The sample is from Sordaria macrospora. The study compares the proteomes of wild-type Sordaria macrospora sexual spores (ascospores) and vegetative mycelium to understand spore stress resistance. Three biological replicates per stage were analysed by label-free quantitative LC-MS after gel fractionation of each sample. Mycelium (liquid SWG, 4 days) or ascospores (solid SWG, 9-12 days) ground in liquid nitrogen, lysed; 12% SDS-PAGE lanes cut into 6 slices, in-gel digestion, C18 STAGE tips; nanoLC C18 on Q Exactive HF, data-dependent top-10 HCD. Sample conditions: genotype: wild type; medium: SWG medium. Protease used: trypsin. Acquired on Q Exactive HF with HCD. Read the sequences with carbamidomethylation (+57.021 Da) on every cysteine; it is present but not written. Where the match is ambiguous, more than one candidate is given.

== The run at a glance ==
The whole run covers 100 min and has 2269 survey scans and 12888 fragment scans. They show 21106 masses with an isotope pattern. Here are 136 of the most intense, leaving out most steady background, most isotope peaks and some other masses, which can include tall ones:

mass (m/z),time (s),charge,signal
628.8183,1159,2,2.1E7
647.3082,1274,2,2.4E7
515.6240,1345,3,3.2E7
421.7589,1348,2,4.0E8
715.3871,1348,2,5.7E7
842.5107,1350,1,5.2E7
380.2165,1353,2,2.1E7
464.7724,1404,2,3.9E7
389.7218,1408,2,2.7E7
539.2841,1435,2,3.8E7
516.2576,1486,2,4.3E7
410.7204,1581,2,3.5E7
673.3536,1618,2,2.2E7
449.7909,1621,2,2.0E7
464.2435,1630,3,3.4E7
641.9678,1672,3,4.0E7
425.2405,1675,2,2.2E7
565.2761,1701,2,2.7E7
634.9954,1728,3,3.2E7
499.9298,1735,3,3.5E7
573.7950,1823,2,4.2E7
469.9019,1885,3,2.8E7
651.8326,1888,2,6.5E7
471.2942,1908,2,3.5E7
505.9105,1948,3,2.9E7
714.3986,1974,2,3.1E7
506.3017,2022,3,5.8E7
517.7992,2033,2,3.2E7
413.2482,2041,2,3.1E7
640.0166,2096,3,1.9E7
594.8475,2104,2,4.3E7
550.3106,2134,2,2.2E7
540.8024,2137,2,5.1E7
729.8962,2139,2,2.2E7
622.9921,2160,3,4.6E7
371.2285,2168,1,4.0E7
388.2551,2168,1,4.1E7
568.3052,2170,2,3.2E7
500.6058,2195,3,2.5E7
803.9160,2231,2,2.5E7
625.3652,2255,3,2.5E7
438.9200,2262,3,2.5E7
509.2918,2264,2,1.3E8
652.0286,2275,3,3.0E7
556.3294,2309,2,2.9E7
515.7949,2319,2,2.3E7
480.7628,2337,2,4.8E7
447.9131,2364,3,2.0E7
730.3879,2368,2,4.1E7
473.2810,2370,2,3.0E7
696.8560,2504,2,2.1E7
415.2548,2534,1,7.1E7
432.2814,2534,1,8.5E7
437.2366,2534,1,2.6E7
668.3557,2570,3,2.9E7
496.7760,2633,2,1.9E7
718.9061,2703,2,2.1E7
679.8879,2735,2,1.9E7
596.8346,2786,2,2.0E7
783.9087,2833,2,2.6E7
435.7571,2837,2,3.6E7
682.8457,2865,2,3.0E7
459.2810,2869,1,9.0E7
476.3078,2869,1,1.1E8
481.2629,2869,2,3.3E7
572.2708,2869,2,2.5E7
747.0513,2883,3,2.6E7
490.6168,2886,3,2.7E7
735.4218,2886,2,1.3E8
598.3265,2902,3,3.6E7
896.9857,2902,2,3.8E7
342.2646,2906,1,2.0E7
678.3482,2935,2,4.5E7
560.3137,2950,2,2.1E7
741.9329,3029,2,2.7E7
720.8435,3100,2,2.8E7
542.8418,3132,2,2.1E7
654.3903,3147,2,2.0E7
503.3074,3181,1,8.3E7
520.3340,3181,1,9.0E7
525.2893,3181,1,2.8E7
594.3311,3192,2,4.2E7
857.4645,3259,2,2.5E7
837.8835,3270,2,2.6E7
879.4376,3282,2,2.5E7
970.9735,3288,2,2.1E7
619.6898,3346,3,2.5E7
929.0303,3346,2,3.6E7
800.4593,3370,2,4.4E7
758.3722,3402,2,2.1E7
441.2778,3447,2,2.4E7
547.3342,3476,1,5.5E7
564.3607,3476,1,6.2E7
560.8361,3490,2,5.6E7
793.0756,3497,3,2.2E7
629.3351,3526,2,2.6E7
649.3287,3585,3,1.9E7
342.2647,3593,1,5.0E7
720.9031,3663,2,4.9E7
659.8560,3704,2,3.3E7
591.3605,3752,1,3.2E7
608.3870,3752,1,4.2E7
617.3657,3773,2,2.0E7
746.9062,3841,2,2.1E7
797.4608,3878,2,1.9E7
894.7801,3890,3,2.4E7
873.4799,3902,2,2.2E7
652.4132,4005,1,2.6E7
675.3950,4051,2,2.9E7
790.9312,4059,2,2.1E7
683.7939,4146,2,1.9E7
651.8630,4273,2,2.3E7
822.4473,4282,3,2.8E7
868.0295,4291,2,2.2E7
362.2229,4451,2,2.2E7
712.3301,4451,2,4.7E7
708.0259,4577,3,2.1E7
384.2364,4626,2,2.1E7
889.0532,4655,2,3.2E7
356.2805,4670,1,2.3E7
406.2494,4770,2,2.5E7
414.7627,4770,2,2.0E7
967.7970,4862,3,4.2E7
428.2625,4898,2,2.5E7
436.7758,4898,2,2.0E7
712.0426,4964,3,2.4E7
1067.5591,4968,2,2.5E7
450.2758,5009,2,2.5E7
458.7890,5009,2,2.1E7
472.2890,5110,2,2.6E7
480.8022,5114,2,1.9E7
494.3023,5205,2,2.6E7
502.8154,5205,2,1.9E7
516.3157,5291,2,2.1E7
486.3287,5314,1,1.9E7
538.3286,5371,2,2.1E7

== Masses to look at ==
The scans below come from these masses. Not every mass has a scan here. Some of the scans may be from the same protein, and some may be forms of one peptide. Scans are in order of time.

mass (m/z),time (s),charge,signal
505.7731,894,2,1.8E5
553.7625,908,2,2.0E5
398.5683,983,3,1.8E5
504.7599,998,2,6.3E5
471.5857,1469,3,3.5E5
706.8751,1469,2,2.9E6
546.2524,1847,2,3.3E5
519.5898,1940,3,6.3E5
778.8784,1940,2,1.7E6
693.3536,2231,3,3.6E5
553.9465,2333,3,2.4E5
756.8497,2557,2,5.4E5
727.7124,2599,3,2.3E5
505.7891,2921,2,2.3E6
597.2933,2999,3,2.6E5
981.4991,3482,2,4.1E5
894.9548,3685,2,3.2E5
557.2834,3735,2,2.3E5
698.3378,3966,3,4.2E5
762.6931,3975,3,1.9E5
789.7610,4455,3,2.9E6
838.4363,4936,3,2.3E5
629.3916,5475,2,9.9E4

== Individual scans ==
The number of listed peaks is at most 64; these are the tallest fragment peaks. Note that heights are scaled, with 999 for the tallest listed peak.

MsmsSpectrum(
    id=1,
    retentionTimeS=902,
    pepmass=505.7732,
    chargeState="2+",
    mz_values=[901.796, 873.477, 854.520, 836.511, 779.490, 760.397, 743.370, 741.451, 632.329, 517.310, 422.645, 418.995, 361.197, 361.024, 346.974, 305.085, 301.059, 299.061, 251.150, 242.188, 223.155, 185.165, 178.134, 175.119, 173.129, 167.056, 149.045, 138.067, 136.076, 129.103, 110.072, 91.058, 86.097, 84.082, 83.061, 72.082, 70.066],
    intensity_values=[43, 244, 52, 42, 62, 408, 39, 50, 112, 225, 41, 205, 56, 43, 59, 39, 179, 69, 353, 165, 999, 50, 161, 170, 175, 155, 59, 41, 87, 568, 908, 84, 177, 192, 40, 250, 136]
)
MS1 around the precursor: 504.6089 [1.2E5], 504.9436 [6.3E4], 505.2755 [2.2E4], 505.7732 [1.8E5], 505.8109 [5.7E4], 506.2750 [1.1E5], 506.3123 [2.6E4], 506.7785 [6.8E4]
Potential peptides:
  HIQDVSGVR | very strong
Source protein: K Homology domain-containing protein (SMACR_00067, A0A8S8ZHL5)
Matched peaks: [(175.119, "y1"), (517.310, "y5"), (632.329, "y6"), (760.397, "y7"), (873.477, "y8"), (251.150, "b2"), (743.370, "y7-NH3"), (361.197, "b3-H2O"), (223.155, "a2"), (72.082, "immonium V"), (86.097, "immonium L/I"), (110.072, "immonium H")]

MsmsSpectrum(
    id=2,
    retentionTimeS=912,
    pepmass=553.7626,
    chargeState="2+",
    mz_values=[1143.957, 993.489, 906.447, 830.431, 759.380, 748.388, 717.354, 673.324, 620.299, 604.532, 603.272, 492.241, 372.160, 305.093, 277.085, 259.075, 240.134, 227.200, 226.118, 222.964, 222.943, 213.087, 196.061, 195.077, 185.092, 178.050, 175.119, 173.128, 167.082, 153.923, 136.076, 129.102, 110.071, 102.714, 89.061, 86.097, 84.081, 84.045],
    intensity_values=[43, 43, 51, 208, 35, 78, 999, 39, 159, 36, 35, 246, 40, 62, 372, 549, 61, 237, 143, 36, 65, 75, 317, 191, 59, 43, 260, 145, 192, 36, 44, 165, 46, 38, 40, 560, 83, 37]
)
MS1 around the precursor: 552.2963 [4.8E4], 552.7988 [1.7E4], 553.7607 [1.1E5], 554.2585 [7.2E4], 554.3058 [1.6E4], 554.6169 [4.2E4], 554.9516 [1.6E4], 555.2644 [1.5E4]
Potential peptides:
  EM[Oxidation]LPQSTER | very strong
Source protein: K Homology domain-containing protein (SMACR_00067, A0A8S8ZHL5)
Matched peaks: [(175.119, "y1"), (492.241, "y4"), (620.299, "y5"), (717.354, "y6"), (830.431, "y7"), (277.085, "b2"), (603.272, "y5-NH3"), (213.087, "b2-CH4SO"), (259.075, "b2-H2O"), (372.160, "b3-H2O"), (226.118, "internal PQ"), (84.045, "immonium E-H2O"), (86.097, "immonium L/I")]

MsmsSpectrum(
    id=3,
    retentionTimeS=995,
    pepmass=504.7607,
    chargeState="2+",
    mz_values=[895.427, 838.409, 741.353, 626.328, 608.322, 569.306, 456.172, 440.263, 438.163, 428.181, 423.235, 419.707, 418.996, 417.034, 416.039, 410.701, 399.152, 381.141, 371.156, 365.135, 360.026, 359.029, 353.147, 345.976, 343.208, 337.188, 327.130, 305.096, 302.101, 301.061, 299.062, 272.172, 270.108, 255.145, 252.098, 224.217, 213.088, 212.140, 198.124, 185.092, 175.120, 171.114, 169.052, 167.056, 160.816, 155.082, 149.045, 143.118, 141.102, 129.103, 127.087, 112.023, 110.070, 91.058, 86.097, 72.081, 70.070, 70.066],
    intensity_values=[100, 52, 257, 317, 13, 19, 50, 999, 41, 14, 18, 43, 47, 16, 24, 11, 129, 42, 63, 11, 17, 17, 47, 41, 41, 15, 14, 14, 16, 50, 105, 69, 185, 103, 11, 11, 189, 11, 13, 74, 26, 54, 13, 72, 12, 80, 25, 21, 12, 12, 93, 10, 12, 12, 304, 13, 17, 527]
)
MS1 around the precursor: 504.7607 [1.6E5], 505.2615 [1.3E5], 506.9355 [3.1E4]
Potential peptides:
  LGPDGEPAPR | very strong
Source protein: K Homology domain-containing protein (SMACR_00067, A0A8S8ZHL5)
Matched peaks: [(175.120, "y1"), (272.172, "y2"), (343.208, "y3"), (440.263, "y4"), (569.306, "y5"), (626.328, "y6"), (741.353, "y7"), (838.409, "y8"), (419.707, "y8^2"), (895.427, "y9"), (171.114, "b2"), (255.145, "y2-NH3"), (423.235, "y4-NH3"), (608.322, "y6-H2O"), (410.701, "y8-H2O^2"), (143.118, "a2"), (127.087, "internal GP-CO"), (155.082, "internal GP"), (185.092, "internal PD-CO"), (213.088, "internal PD"), (270.108, "internal GPD"), (302.101, "internal DGE"), (327.130, "internal GPDG"), (399.152, "internal PDGE"), (70.066, "immonium P"), (86.097, "immonium L/I")]

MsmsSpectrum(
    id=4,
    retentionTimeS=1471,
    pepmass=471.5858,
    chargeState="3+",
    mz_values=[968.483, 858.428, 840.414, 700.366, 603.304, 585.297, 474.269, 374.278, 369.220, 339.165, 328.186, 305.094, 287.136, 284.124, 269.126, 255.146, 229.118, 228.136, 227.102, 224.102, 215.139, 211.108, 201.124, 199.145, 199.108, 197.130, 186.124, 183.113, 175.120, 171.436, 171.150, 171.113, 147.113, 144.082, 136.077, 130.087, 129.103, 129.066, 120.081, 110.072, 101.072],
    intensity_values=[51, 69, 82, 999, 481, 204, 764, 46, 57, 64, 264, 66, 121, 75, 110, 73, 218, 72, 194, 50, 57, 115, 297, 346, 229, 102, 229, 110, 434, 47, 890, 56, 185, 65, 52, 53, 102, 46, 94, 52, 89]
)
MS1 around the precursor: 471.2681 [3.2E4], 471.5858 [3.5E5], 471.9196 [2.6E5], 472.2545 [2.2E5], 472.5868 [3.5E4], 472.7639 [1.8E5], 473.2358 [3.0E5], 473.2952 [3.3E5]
Potential peptides:
  VVEVQGTPEGIER | very strong
Source protein: K Homology domain-containing protein (SMACR_00067, A0A8S8ZHL5)
Matched peaks: [(175.120, "y1"), (474.269, "y4"), (700.366, "y6"), (858.428, "y8"), (199.145, "b2"), (328.186, "b3"), (287.136, "y2-NH3"), (585.297, "y5-H2O"), (968.483, "y9-H2O"), (171.150, "a2"), (171.113, "internal GI"), (199.108, "internal TP"), (201.124, "internal VE-CO"), (211.108, "internal VE-H2O"), (227.102, "internal PE"), (228.136, "internal VQ"), (229.118, "internal VE"), (284.124, "internal PEG"), (101.072, "immonium Q")]

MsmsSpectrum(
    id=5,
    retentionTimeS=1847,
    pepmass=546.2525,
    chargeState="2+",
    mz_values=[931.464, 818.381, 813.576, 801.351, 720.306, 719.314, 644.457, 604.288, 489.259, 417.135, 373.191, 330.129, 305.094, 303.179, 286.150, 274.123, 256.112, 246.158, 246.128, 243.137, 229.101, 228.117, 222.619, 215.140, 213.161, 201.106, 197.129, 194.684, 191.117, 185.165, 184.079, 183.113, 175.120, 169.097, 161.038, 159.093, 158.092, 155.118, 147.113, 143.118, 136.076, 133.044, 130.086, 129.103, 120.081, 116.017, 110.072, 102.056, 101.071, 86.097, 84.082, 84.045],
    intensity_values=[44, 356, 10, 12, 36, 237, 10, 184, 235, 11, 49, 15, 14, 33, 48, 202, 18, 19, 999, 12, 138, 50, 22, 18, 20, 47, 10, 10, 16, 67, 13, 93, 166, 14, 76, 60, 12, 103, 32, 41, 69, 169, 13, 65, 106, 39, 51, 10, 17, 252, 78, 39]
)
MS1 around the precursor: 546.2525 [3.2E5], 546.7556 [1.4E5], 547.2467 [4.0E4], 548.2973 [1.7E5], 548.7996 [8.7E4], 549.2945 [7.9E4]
Potential peptides:
  CLVDDWQR | very strong
Source protein: K Homology domain-containing protein (SMACR_00067, A0A8S8ZHL5)
Matched peaks: [(175.120, "y1"), (303.179, "y2"), (489.259, "y3"), (604.288, "y4"), (719.314, "y5"), (818.381, "y6"), (931.464, "y7"), (274.123, "b2"), (373.191, "b3"), (158.092, "y1-NH3"), (286.150, "y2-NH3"), (801.351, "y6-NH3"), (256.112, "b2-H2O"), (133.044, "a1"), (246.128, "a2"), (185.165, "internal LV-CO"), (213.161, "internal LV"), (330.129, "internal VDD"), (84.045, "immonium Q-NH3"), (86.097, "immonium L/I"), (101.071, "immonium Q"), (159.093, "immonium W")]

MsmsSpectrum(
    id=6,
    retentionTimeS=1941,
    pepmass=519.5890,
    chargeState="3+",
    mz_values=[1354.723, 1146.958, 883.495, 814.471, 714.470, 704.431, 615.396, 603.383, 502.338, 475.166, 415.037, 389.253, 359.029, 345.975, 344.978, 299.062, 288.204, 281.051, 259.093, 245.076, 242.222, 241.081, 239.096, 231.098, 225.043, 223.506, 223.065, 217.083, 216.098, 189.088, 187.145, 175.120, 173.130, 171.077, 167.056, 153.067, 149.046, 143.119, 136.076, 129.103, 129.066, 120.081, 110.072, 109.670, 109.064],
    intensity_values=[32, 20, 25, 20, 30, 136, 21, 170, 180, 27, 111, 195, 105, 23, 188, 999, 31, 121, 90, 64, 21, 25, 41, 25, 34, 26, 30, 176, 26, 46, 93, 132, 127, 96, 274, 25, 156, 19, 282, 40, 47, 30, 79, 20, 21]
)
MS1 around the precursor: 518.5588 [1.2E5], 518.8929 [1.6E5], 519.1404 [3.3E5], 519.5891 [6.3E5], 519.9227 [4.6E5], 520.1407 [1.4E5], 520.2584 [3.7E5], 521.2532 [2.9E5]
Potential peptides:
  TDEEYSQTTLTLR | very strong
Source protein: K Homology domain-containing protein (SMACR_00067, A0A8S8ZHL5)
Matched peaks: [(175.120, "y1"), (288.204, "y2"), (389.253, "y3"), (502.338, "y4"), (603.383, "y5"), (704.431, "y6"), (217.083, "b2"), (475.166, "b4"), (189.088, "a2"), (136.076, "immonium Y")]

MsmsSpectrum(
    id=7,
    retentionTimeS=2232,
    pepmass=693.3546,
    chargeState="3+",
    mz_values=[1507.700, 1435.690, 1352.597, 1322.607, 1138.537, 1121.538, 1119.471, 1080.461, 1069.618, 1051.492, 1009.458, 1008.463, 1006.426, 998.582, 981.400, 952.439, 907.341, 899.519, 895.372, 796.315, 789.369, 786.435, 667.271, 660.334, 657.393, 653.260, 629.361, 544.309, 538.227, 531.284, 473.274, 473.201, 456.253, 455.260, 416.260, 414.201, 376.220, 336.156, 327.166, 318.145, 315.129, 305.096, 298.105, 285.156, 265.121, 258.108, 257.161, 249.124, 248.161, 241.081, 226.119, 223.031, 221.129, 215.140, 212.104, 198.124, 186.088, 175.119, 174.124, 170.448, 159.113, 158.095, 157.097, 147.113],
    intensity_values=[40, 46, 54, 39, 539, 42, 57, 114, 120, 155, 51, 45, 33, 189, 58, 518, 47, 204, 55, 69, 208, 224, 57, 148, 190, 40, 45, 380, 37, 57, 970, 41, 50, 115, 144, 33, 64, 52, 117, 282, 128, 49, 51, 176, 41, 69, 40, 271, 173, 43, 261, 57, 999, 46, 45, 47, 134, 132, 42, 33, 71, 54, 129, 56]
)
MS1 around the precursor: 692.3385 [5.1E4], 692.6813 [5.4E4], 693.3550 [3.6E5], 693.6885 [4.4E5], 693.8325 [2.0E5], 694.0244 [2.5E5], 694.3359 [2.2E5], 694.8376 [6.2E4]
Potential peptides:
  VGQELDDDHAVIEIAPQTK | very strong
Source protein: Probable acetate kinase (SMACR_04303, A0A8S8ZY34)
Matched peaks: [(147.113, "y1"), (248.161, "y2"), (376.220, "y3"), (473.274, "y4"), (544.309, "y5"), (657.393, "y6"), (786.435, "y7"), (899.519, "y8"), (998.582, "y9"), (1069.618, "y10"), (157.097, "b2"), (285.156, "b3"), (414.201, "b4"), (1080.461, "b10"), (455.260, "y4-H2O"), (456.253, "y4-NH3"), (257.161, "a3"), (315.129, "internal GQE"), (327.166, "internal PQT")]
Likely co-fragmented peptide: TFSVYEEDLQR (2+), giving y1 175.119, b2 249.124, b3 336.156, y3 416.260, y5 660.334, y6 789.369, y7 952.439, y9 1138.537

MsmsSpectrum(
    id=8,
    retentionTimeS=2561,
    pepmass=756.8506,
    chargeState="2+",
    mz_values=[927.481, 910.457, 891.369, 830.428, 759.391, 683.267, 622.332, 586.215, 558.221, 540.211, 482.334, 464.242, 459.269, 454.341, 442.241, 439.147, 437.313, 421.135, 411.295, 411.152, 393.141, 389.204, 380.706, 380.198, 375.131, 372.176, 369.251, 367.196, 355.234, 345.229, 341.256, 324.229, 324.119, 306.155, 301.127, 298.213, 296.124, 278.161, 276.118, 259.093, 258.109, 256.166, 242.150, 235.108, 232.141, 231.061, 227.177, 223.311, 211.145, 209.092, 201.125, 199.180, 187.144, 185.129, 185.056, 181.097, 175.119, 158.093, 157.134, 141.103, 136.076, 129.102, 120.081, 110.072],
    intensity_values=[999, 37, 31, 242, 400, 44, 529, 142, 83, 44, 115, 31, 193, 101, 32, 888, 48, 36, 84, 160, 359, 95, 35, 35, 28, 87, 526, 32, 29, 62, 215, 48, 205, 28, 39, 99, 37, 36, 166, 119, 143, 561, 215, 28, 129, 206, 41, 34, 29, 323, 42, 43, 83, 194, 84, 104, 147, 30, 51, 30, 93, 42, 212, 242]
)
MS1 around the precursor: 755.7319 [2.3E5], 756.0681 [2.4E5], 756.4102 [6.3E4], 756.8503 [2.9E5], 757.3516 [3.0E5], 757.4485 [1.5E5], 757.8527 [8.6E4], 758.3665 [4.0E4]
Potential peptides:
  [Gln->pyro-Glu]-QPDDFPAHYNLGR | very strong
Source protein: cAMP-dependent protein kinase regulatory subunit (SMACR_03233, A0A8S9A2G6)
Matched peaks: [(175.119, "y1"), (232.141, "y2"), (345.229, "y3"), (459.269, "y4"), (622.332, "y5"), (759.391, "y6"), (380.198, "y6^2"), (830.428, "y7"), (927.481, "y8"), (464.242, "y8^2"), (209.092, "b2"), (324.119, "b3"), (439.147, "b4"), (586.215, "b5"), (683.267, "b6"), (891.369, "b8"), (158.093, "y1-NH3"), (442.241, "y4-NH3"), (910.457, "y8-NH3"), (421.135, "b4-H2O"), (181.097, "a2"), (296.124, "a3"), (411.152, "a4"), (558.221, "a5"), (231.061, "internal DD"), (306.155, "internal PAH"), (110.072, "immonium H"), (120.081, "immonium F"), (136.076, "immonium Y")]

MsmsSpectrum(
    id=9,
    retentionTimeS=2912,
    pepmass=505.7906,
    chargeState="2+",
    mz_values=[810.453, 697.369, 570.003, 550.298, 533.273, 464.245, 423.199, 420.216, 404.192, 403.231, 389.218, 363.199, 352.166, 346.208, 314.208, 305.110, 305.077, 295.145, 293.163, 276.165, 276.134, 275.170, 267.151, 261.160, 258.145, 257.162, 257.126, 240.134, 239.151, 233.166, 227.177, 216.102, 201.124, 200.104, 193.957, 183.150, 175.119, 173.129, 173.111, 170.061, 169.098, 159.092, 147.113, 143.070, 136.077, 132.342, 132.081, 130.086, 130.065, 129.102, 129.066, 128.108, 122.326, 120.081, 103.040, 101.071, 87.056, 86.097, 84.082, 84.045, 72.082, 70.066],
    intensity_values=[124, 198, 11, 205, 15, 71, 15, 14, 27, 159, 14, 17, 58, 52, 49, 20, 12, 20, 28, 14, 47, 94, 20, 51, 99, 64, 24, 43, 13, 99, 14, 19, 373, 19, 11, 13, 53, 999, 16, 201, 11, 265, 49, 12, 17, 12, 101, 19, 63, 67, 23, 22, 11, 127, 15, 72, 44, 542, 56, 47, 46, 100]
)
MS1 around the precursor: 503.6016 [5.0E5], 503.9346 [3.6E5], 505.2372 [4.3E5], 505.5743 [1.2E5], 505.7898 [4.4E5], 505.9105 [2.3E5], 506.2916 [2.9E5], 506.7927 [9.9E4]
Potential peptides:
  SLIFDIFR | strong
Source protein: Nephrocystin 3-like N-terminal domain-containing protein (SMACR_06362, A0A8S8ZMR4)
Matched peaks: [(175.119, "y1"), (550.298, "y4"), (697.369, "y5"), (810.453, "y6"), (201.124, "b2"), (314.208, "b3"), (533.273, "y4-NH3"), (173.129, "a2"), (227.177, "internal LI"), (233.166, "internal IF-CO"), (261.160, "internal IF"), (86.097, "immonium L/I"), (120.081, "immonium F")]

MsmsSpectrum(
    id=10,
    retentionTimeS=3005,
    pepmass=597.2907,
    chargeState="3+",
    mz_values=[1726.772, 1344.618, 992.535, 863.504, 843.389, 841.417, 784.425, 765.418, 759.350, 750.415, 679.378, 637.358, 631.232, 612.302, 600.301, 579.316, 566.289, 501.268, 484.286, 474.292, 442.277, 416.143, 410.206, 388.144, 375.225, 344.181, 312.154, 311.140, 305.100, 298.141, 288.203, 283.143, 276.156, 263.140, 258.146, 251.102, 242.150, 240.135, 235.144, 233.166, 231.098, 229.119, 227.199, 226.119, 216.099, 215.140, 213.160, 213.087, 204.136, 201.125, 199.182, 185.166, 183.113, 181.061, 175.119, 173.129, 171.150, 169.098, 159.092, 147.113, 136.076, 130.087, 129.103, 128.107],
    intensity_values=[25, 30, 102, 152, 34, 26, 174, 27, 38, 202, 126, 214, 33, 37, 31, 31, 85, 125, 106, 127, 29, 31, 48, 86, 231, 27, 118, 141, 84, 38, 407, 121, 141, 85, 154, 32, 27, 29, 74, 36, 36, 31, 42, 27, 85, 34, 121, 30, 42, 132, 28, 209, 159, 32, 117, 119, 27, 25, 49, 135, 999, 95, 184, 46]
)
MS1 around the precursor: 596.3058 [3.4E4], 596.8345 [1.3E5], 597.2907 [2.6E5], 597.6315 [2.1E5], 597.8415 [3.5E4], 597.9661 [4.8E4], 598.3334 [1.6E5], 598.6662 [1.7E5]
Potential peptides:
  VISQGDAGDYFYVVEK | strong
Source protein: cAMP-dependent protein kinase regulatory subunit (SMACR_03233, A0A8S9A2G6)
Matched peaks: [(147.113, "y1"), (276.156, "y2"), (375.225, "y3"), (474.292, "y4"), (637.358, "y5"), (784.425, "y6"), (213.160, "b2"), (600.301, "b6"), (843.389, "b9"), (129.103, "y1-H2O"), (130.087, "y1-NH3"), (258.146, "y2-H2O"), (1344.618, "y12-H2O"), (185.166, "a2"), (173.129, "internal IS-CO"), (183.113, "internal IS-H2O"), (201.125, "internal IS"), (216.099, "internal SQ"), (229.119, "internal VE"), (235.144, "internal YV-CO"), (263.140, "internal YV"), (283.143, "internal YF-CO"), (311.140, "internal YF"), (410.206, "internal FYV"), (136.076, "immonium Y")]

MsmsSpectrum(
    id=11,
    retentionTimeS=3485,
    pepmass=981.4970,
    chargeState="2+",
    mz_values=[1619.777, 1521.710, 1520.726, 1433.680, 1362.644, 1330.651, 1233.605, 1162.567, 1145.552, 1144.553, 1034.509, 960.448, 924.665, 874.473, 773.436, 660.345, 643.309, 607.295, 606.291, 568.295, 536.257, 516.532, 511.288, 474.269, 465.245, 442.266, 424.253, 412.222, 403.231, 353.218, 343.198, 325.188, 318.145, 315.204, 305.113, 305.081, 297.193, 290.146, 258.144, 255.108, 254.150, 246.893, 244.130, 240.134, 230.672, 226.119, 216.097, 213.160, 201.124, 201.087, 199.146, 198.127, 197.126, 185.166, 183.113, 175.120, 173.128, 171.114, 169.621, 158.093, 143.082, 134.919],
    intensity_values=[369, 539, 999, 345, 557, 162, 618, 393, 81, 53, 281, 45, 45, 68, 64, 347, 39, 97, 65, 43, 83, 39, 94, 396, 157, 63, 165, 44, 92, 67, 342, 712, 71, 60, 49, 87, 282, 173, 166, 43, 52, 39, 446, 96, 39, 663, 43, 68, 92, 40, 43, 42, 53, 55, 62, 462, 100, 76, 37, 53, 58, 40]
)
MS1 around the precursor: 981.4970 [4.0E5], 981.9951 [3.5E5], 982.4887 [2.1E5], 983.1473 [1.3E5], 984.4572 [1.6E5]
Potential peptides:
  AATVVSAEAQCTLWALDR | very strong
Source protein: cAMP-dependent protein kinase regulatory subunit (SMACR_03233, A0A8S9A2G6)
Matched peaks: [(175.120, "y1"), (290.146, "y2"), (403.231, "y3"), (474.269, "y4"), (660.345, "y5"), (773.436, "y6"), (874.473, "y7"), (1034.509, "y8"), (1162.567, "y9"), (1233.605, "y10"), (1362.644, "y11"), (1433.680, "y12"), (1520.726, "y13"), (1619.777, "y14"), (143.082, "b2"), (244.130, "b3"), (343.198, "b4"), (442.266, "b5"), (158.093, "y1-NH3"), (1144.553, "y9-H2O"), (1145.552, "y9-NH3"), (226.119, "b3-H2O"), (325.188, "b4-H2O"), (424.253, "b5-H2O"), (511.288, "b6-H2O"), (315.204, "a4"), (173.128, "internal TV-CO"), (183.113, "internal TV-H2O"), (199.146, "internal VV"), (201.087, "internal AE"), (201.124, "internal TV"), (240.134, "internal VSA-H2O"), (258.144, "internal VSA")]

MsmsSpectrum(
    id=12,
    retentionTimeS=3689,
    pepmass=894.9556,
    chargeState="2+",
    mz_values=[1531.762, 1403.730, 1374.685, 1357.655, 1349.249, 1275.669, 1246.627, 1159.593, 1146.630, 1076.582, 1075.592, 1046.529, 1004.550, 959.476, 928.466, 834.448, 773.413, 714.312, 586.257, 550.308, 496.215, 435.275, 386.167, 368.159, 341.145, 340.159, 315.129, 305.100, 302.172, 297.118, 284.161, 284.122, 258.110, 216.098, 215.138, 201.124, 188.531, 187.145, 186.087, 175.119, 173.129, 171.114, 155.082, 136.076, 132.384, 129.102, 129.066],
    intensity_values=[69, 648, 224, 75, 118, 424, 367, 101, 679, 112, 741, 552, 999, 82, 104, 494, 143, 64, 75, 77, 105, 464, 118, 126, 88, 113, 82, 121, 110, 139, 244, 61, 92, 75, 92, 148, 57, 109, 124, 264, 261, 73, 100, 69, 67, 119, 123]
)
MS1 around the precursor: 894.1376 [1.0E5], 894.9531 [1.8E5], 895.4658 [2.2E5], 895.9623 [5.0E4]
Potential peptides:
  GAEGAGAEAAGLGNLDFLR | very strong
Source protein: UV excision repair protein RAD23 (SMACR_02013, A0A8S8ZUM0)
Matched peaks: [(175.119, "y1"), (435.275, "y3"), (550.308, "y4"), (834.448, "y7"), (1004.550, "y9"), (1075.592, "y10"), (1146.630, "y11"), (1275.669, "y12"), (1403.730, "y14"), (1531.762, "y16"), (129.066, "b2"), (258.110, "b3"), (315.129, "b4"), (386.167, "b5"), (714.312, "b9"), (297.118, "b4-H2O"), (368.159, "b5-H2O"), (496.215, "b7-H2O"), (171.114, "internal GL"), (186.087, "internal GAG")]

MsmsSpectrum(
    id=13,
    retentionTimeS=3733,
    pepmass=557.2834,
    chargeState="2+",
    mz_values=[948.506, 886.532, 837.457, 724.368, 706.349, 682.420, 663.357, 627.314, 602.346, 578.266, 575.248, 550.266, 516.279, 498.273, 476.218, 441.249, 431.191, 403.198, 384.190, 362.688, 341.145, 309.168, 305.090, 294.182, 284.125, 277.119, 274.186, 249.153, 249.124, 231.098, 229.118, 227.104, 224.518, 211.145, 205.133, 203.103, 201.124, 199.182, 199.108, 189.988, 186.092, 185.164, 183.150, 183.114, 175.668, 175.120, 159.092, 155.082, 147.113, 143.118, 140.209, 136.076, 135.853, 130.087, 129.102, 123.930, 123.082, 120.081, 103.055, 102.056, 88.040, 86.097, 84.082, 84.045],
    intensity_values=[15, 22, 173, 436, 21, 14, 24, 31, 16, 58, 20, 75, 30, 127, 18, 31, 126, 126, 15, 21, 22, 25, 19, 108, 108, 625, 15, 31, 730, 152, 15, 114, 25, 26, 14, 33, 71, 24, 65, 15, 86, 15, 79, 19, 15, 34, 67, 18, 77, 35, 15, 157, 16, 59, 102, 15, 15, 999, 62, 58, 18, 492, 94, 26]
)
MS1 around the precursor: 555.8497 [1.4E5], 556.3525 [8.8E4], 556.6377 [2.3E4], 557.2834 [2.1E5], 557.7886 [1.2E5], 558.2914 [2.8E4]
Potential peptides:
  FELPEGFFK | very strong
Source protein: FAD-binding domain-containing protein (SMACR_05072, A0A8S8ZVL4)
Matched peaks: [(147.113, "y1"), (294.182, "y2"), (441.249, "y3"), (498.273, "y4"), (627.314, "y5"), (724.368, "y6"), (362.688, "y6^2"), (837.457, "y7"), (277.119, "b2"), (129.102, "y1-H2O"), (130.087, "y1-NH3"), (249.124, "a2"), (183.150, "internal LP-CO"), (199.108, "internal PE-CO"), (211.145, "internal LP"), (227.104, "internal PE"), (284.125, "internal PEG"), (431.191, "internal PEGF"), (578.266, "internal PEGFF"), (84.045, "immonium E-H2O"), (84.082, "immonium K-NH3"), (86.097, "immonium L/I"), (102.056, "immonium E"), (120.081, "immonium F")]

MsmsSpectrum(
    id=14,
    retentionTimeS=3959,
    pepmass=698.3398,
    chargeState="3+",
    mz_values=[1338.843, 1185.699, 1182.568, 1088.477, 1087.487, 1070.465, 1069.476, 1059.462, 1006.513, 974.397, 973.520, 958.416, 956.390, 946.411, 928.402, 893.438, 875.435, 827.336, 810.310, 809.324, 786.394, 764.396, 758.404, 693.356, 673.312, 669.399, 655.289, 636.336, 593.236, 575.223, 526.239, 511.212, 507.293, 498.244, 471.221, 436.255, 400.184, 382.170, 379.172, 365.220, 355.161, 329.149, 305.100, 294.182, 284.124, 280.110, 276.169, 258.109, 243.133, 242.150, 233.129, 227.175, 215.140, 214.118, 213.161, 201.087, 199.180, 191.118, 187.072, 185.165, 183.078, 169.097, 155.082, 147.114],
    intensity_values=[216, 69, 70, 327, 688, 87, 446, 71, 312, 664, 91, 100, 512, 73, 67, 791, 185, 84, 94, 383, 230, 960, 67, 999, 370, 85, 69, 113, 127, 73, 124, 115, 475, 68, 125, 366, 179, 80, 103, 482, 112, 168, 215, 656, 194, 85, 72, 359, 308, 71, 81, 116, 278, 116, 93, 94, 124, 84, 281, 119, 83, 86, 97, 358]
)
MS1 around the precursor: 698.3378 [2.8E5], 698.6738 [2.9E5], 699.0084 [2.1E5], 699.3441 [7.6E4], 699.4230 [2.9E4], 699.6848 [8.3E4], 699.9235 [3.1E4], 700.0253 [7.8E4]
Potential peptides:
  EGDPGHSFFLLEAGEAAAFK | very strong
Source protein: cAMP-dependent protein kinase regulatory subunit (SMACR_03233, A0A8S9A2G6)
Matched peaks: [(147.114, "y1"), (294.182, "y2"), (365.220, "y3"), (436.255, "y4"), (507.293, "y5"), (636.336, "y6"), (693.356, "y7"), (764.396, "y8"), (893.438, "y9"), (1006.513, "y10"), (187.072, "b2"), (593.236, "b6"), (827.336, "b8"), (974.397, "b9"), (1087.487, "b10"), (276.169, "y2-H2O"), (875.435, "y9-H2O"), (575.223, "b6-H2O"), (809.324, "b8-H2O"), (956.390, "b9-H2O"), (1069.476, "b10-H2O"), (1182.568, "b11-H2O"), (946.411, "a9"), (155.082, "internal PG"), (183.078, "internal EA-H2O"), (199.180, "internal LL-CO"), (201.087, "internal EA"), (214.118, "internal AAA"), (215.140, "internal LE-CO"), (227.175, "internal LL"), (243.133, "internal LE"), (258.109, "internal EAG"), (329.149, "internal AGEA"), (379.172, "internal PGHS"), (526.239, "internal PGHSF"), (673.312, "internal PGHSFF")]

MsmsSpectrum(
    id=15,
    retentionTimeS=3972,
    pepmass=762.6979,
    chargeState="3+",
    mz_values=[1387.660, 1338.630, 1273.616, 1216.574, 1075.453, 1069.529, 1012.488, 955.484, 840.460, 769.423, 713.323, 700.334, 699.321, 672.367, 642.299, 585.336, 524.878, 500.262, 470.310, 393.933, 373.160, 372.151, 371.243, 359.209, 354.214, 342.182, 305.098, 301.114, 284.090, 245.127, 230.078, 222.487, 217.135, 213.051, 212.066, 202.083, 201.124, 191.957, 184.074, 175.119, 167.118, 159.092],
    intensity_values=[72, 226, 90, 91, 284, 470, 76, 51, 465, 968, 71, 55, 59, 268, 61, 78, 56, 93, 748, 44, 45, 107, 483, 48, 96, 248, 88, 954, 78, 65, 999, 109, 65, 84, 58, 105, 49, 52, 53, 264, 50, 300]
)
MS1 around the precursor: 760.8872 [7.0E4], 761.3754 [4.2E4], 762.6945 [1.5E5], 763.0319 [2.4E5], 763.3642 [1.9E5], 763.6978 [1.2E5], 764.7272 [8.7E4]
Potential peptides:
  NDAAPPFWNGFGGDAPSDVPVR | strong
Source protein: cAMP-dependent protein kinase regulatory subunit (SMACR_03233, A0A8S9A2G6)
Matched peaks: [(175.119, "y1"), (371.243, "y3"), (470.310, "y4"), (585.336, "y5"), (672.367, "y6"), (769.423, "y7"), (840.460, "y8"), (955.484, "y9"), (1069.529, "y11"), (1273.616, "y13"), (1387.660, "y14"), (230.078, "b2"), (301.114, "b3"), (372.151, "b4"), (713.323, "b7"), (354.214, "y3-NH3"), (212.066, "b2-H2O"), (213.051, "b2-NH3"), (284.090, "b3-NH3"), (202.083, "a2"), (217.135, "internal PF-CO"), (245.127, "internal PF"), (342.182, "internal PPF"), (642.299, "internal PPFWN"), (699.321, "internal PPFWNG"), (159.092, "immonium W")]

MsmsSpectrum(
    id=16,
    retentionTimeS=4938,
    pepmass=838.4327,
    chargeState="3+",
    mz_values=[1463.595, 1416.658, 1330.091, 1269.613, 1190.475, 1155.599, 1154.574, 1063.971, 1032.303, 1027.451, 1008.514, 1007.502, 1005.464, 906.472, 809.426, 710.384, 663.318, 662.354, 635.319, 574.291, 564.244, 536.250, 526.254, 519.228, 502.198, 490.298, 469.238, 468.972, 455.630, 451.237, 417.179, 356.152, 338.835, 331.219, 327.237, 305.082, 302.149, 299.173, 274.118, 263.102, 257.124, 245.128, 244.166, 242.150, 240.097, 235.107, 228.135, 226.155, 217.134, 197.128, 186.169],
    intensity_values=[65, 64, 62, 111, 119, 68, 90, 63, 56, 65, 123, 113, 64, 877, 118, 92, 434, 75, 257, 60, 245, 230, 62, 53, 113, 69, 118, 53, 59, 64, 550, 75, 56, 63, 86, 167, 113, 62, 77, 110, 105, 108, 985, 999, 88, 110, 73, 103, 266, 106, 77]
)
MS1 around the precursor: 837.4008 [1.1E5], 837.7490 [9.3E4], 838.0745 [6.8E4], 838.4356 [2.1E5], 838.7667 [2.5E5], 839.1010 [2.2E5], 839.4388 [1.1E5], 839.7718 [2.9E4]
Potential peptides:
  GIAIGSGATLQQFDFTPFGDFVPK | strong
Source protein: FAD-binding domain-containing protein (SMACR_05072, A0A8S8ZVL4)
Matched peaks: [(244.166, "y2"), (490.298, "y4"), (662.354, "y6"), (809.426, "y7"), (906.472, "y8"), (1007.502, "y9"), (1154.574, "y10"), (1269.613, "y11"), (635.319, "y11^2"), (1416.658, "y12"), (242.150, "b3"), (226.155, "y2-H2O"), (710.384, "b9-H2O"), (197.128, "internal VP"), (217.134, "internal PF-CO"), (235.107, "internal FD-CO"), (245.128, "internal PF"), (257.124, "internal QQ"), (263.102, "internal FD"), (302.149, "internal PFG"), (417.179, "internal PFGD"), (564.244, "internal PFGDF"), (663.318, "internal PFGDFV"), (1008.514, "y9+i")]

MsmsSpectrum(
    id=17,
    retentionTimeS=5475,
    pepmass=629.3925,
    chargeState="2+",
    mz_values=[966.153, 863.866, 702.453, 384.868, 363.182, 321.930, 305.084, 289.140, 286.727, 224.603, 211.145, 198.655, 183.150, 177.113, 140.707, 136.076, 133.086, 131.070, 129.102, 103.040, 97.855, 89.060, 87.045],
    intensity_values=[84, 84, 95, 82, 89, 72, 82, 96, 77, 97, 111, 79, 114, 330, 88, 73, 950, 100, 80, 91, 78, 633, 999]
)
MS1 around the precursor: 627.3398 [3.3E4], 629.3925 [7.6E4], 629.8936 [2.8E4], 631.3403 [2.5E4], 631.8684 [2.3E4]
Potential peptides: unknown

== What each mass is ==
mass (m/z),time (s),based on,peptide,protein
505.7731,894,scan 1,HIQDVSGVR,K Homology domain-containing protein (A0A8S8ZHL5)
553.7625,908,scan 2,EM[Oxidation]LPQSTER,K Homology domain-containing protein (A0A8S8ZHL5)
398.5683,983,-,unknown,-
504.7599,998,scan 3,LGPDGEPAPR,K Homology domain-containing protein (A0A8S8ZHL5)
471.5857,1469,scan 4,VVEVQGTPEGIER,K Homology domain-containing protein (A0A8S8ZHL5)
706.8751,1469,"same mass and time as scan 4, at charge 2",VVEVQGTPEGIER,K Homology domain-containing protein (A0A8S8ZHL5)
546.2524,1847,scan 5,CLVDDWQR,K Homology domain-containing protein (A0A8S8ZHL5)
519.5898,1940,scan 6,TDEEYSQTTLTLR,K Homology domain-containing protein (A0A8S8ZHL5)
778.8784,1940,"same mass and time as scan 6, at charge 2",TDEEYSQTTLTLR,K Homology domain-containing protein (A0A8S8ZHL5)
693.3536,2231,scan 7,VGQELDDDHAVIEIAPQTK,Probable acetate kinase (A0A8S8ZY34)
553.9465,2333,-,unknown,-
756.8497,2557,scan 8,[Gln->pyro-Glu]-QPDDFPAHYNLGR,cAMP-dependent protein kinase regulatory subunit (A0A8S9A2G6)
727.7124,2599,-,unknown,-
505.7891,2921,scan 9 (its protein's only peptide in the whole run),SLIFDIFR,Nephrocystin 3-like N-terminal domain-containing protein (A0A8S8ZMR4) (rests on one peptide)
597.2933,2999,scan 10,VISQGDAGDYFYVVEK,cAMP-dependent protein kinase regulatory subunit (A0A8S9A2G6)
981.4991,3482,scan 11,AATVVSAEAQCTLWALDR,cAMP-dependent protein kinase regulatory subunit (A0A8S9A2G6)
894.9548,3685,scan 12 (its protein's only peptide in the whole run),GAEGAGAEAAGLGNLDFLR,UV excision repair protein RAD23 (A0A8S8ZUM0) (rests on one peptide)
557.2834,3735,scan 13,FELPEGFFK,FAD-binding domain-containing protein (A0A8S8ZVL4)
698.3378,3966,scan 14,EGDPGHSFFLLEAGEAAAFK,cAMP-dependent protein kinase regulatory subunit (A0A8S9A2G6)
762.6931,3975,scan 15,NDAAPPFWNGFGGDAPSDVPVR,cAMP-dependent protein kinase regulatory subunit (A0A8S9A2G6)
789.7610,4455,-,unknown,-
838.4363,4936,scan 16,GIAIGSGATLQQFDFTPFGDFVPK,FAD-binding domain-containing protein (A0A8S8ZVL4)
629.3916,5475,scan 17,unknown,-

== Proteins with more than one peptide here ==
- Scans 1, 2, 3, 4, 5 and 6: 6 peptides of K Homology domain-containing protein (SMACR_00067, A0A8S8ZHL5). These scans cover residues 31-53, 160-168, 174-195 and 203-210 of its 372 residues.
- Scans 8, 10, 11, 14 and 15: 5 peptides of cAMP-dependent protein kinase regulatory subunit (SMACR_03233, A0A8S9A2G6). These scans cover residues 51-72, 74-86, 157-172, 217-234 and 291-310 of its 385 residues.
- Scans 13 and 16: 2 peptides of FAD-binding domain-containing protein (SMACR_05072, A0A8S8ZVL4). These scans cover residues 78-101 and 429-437 of its 450 residues.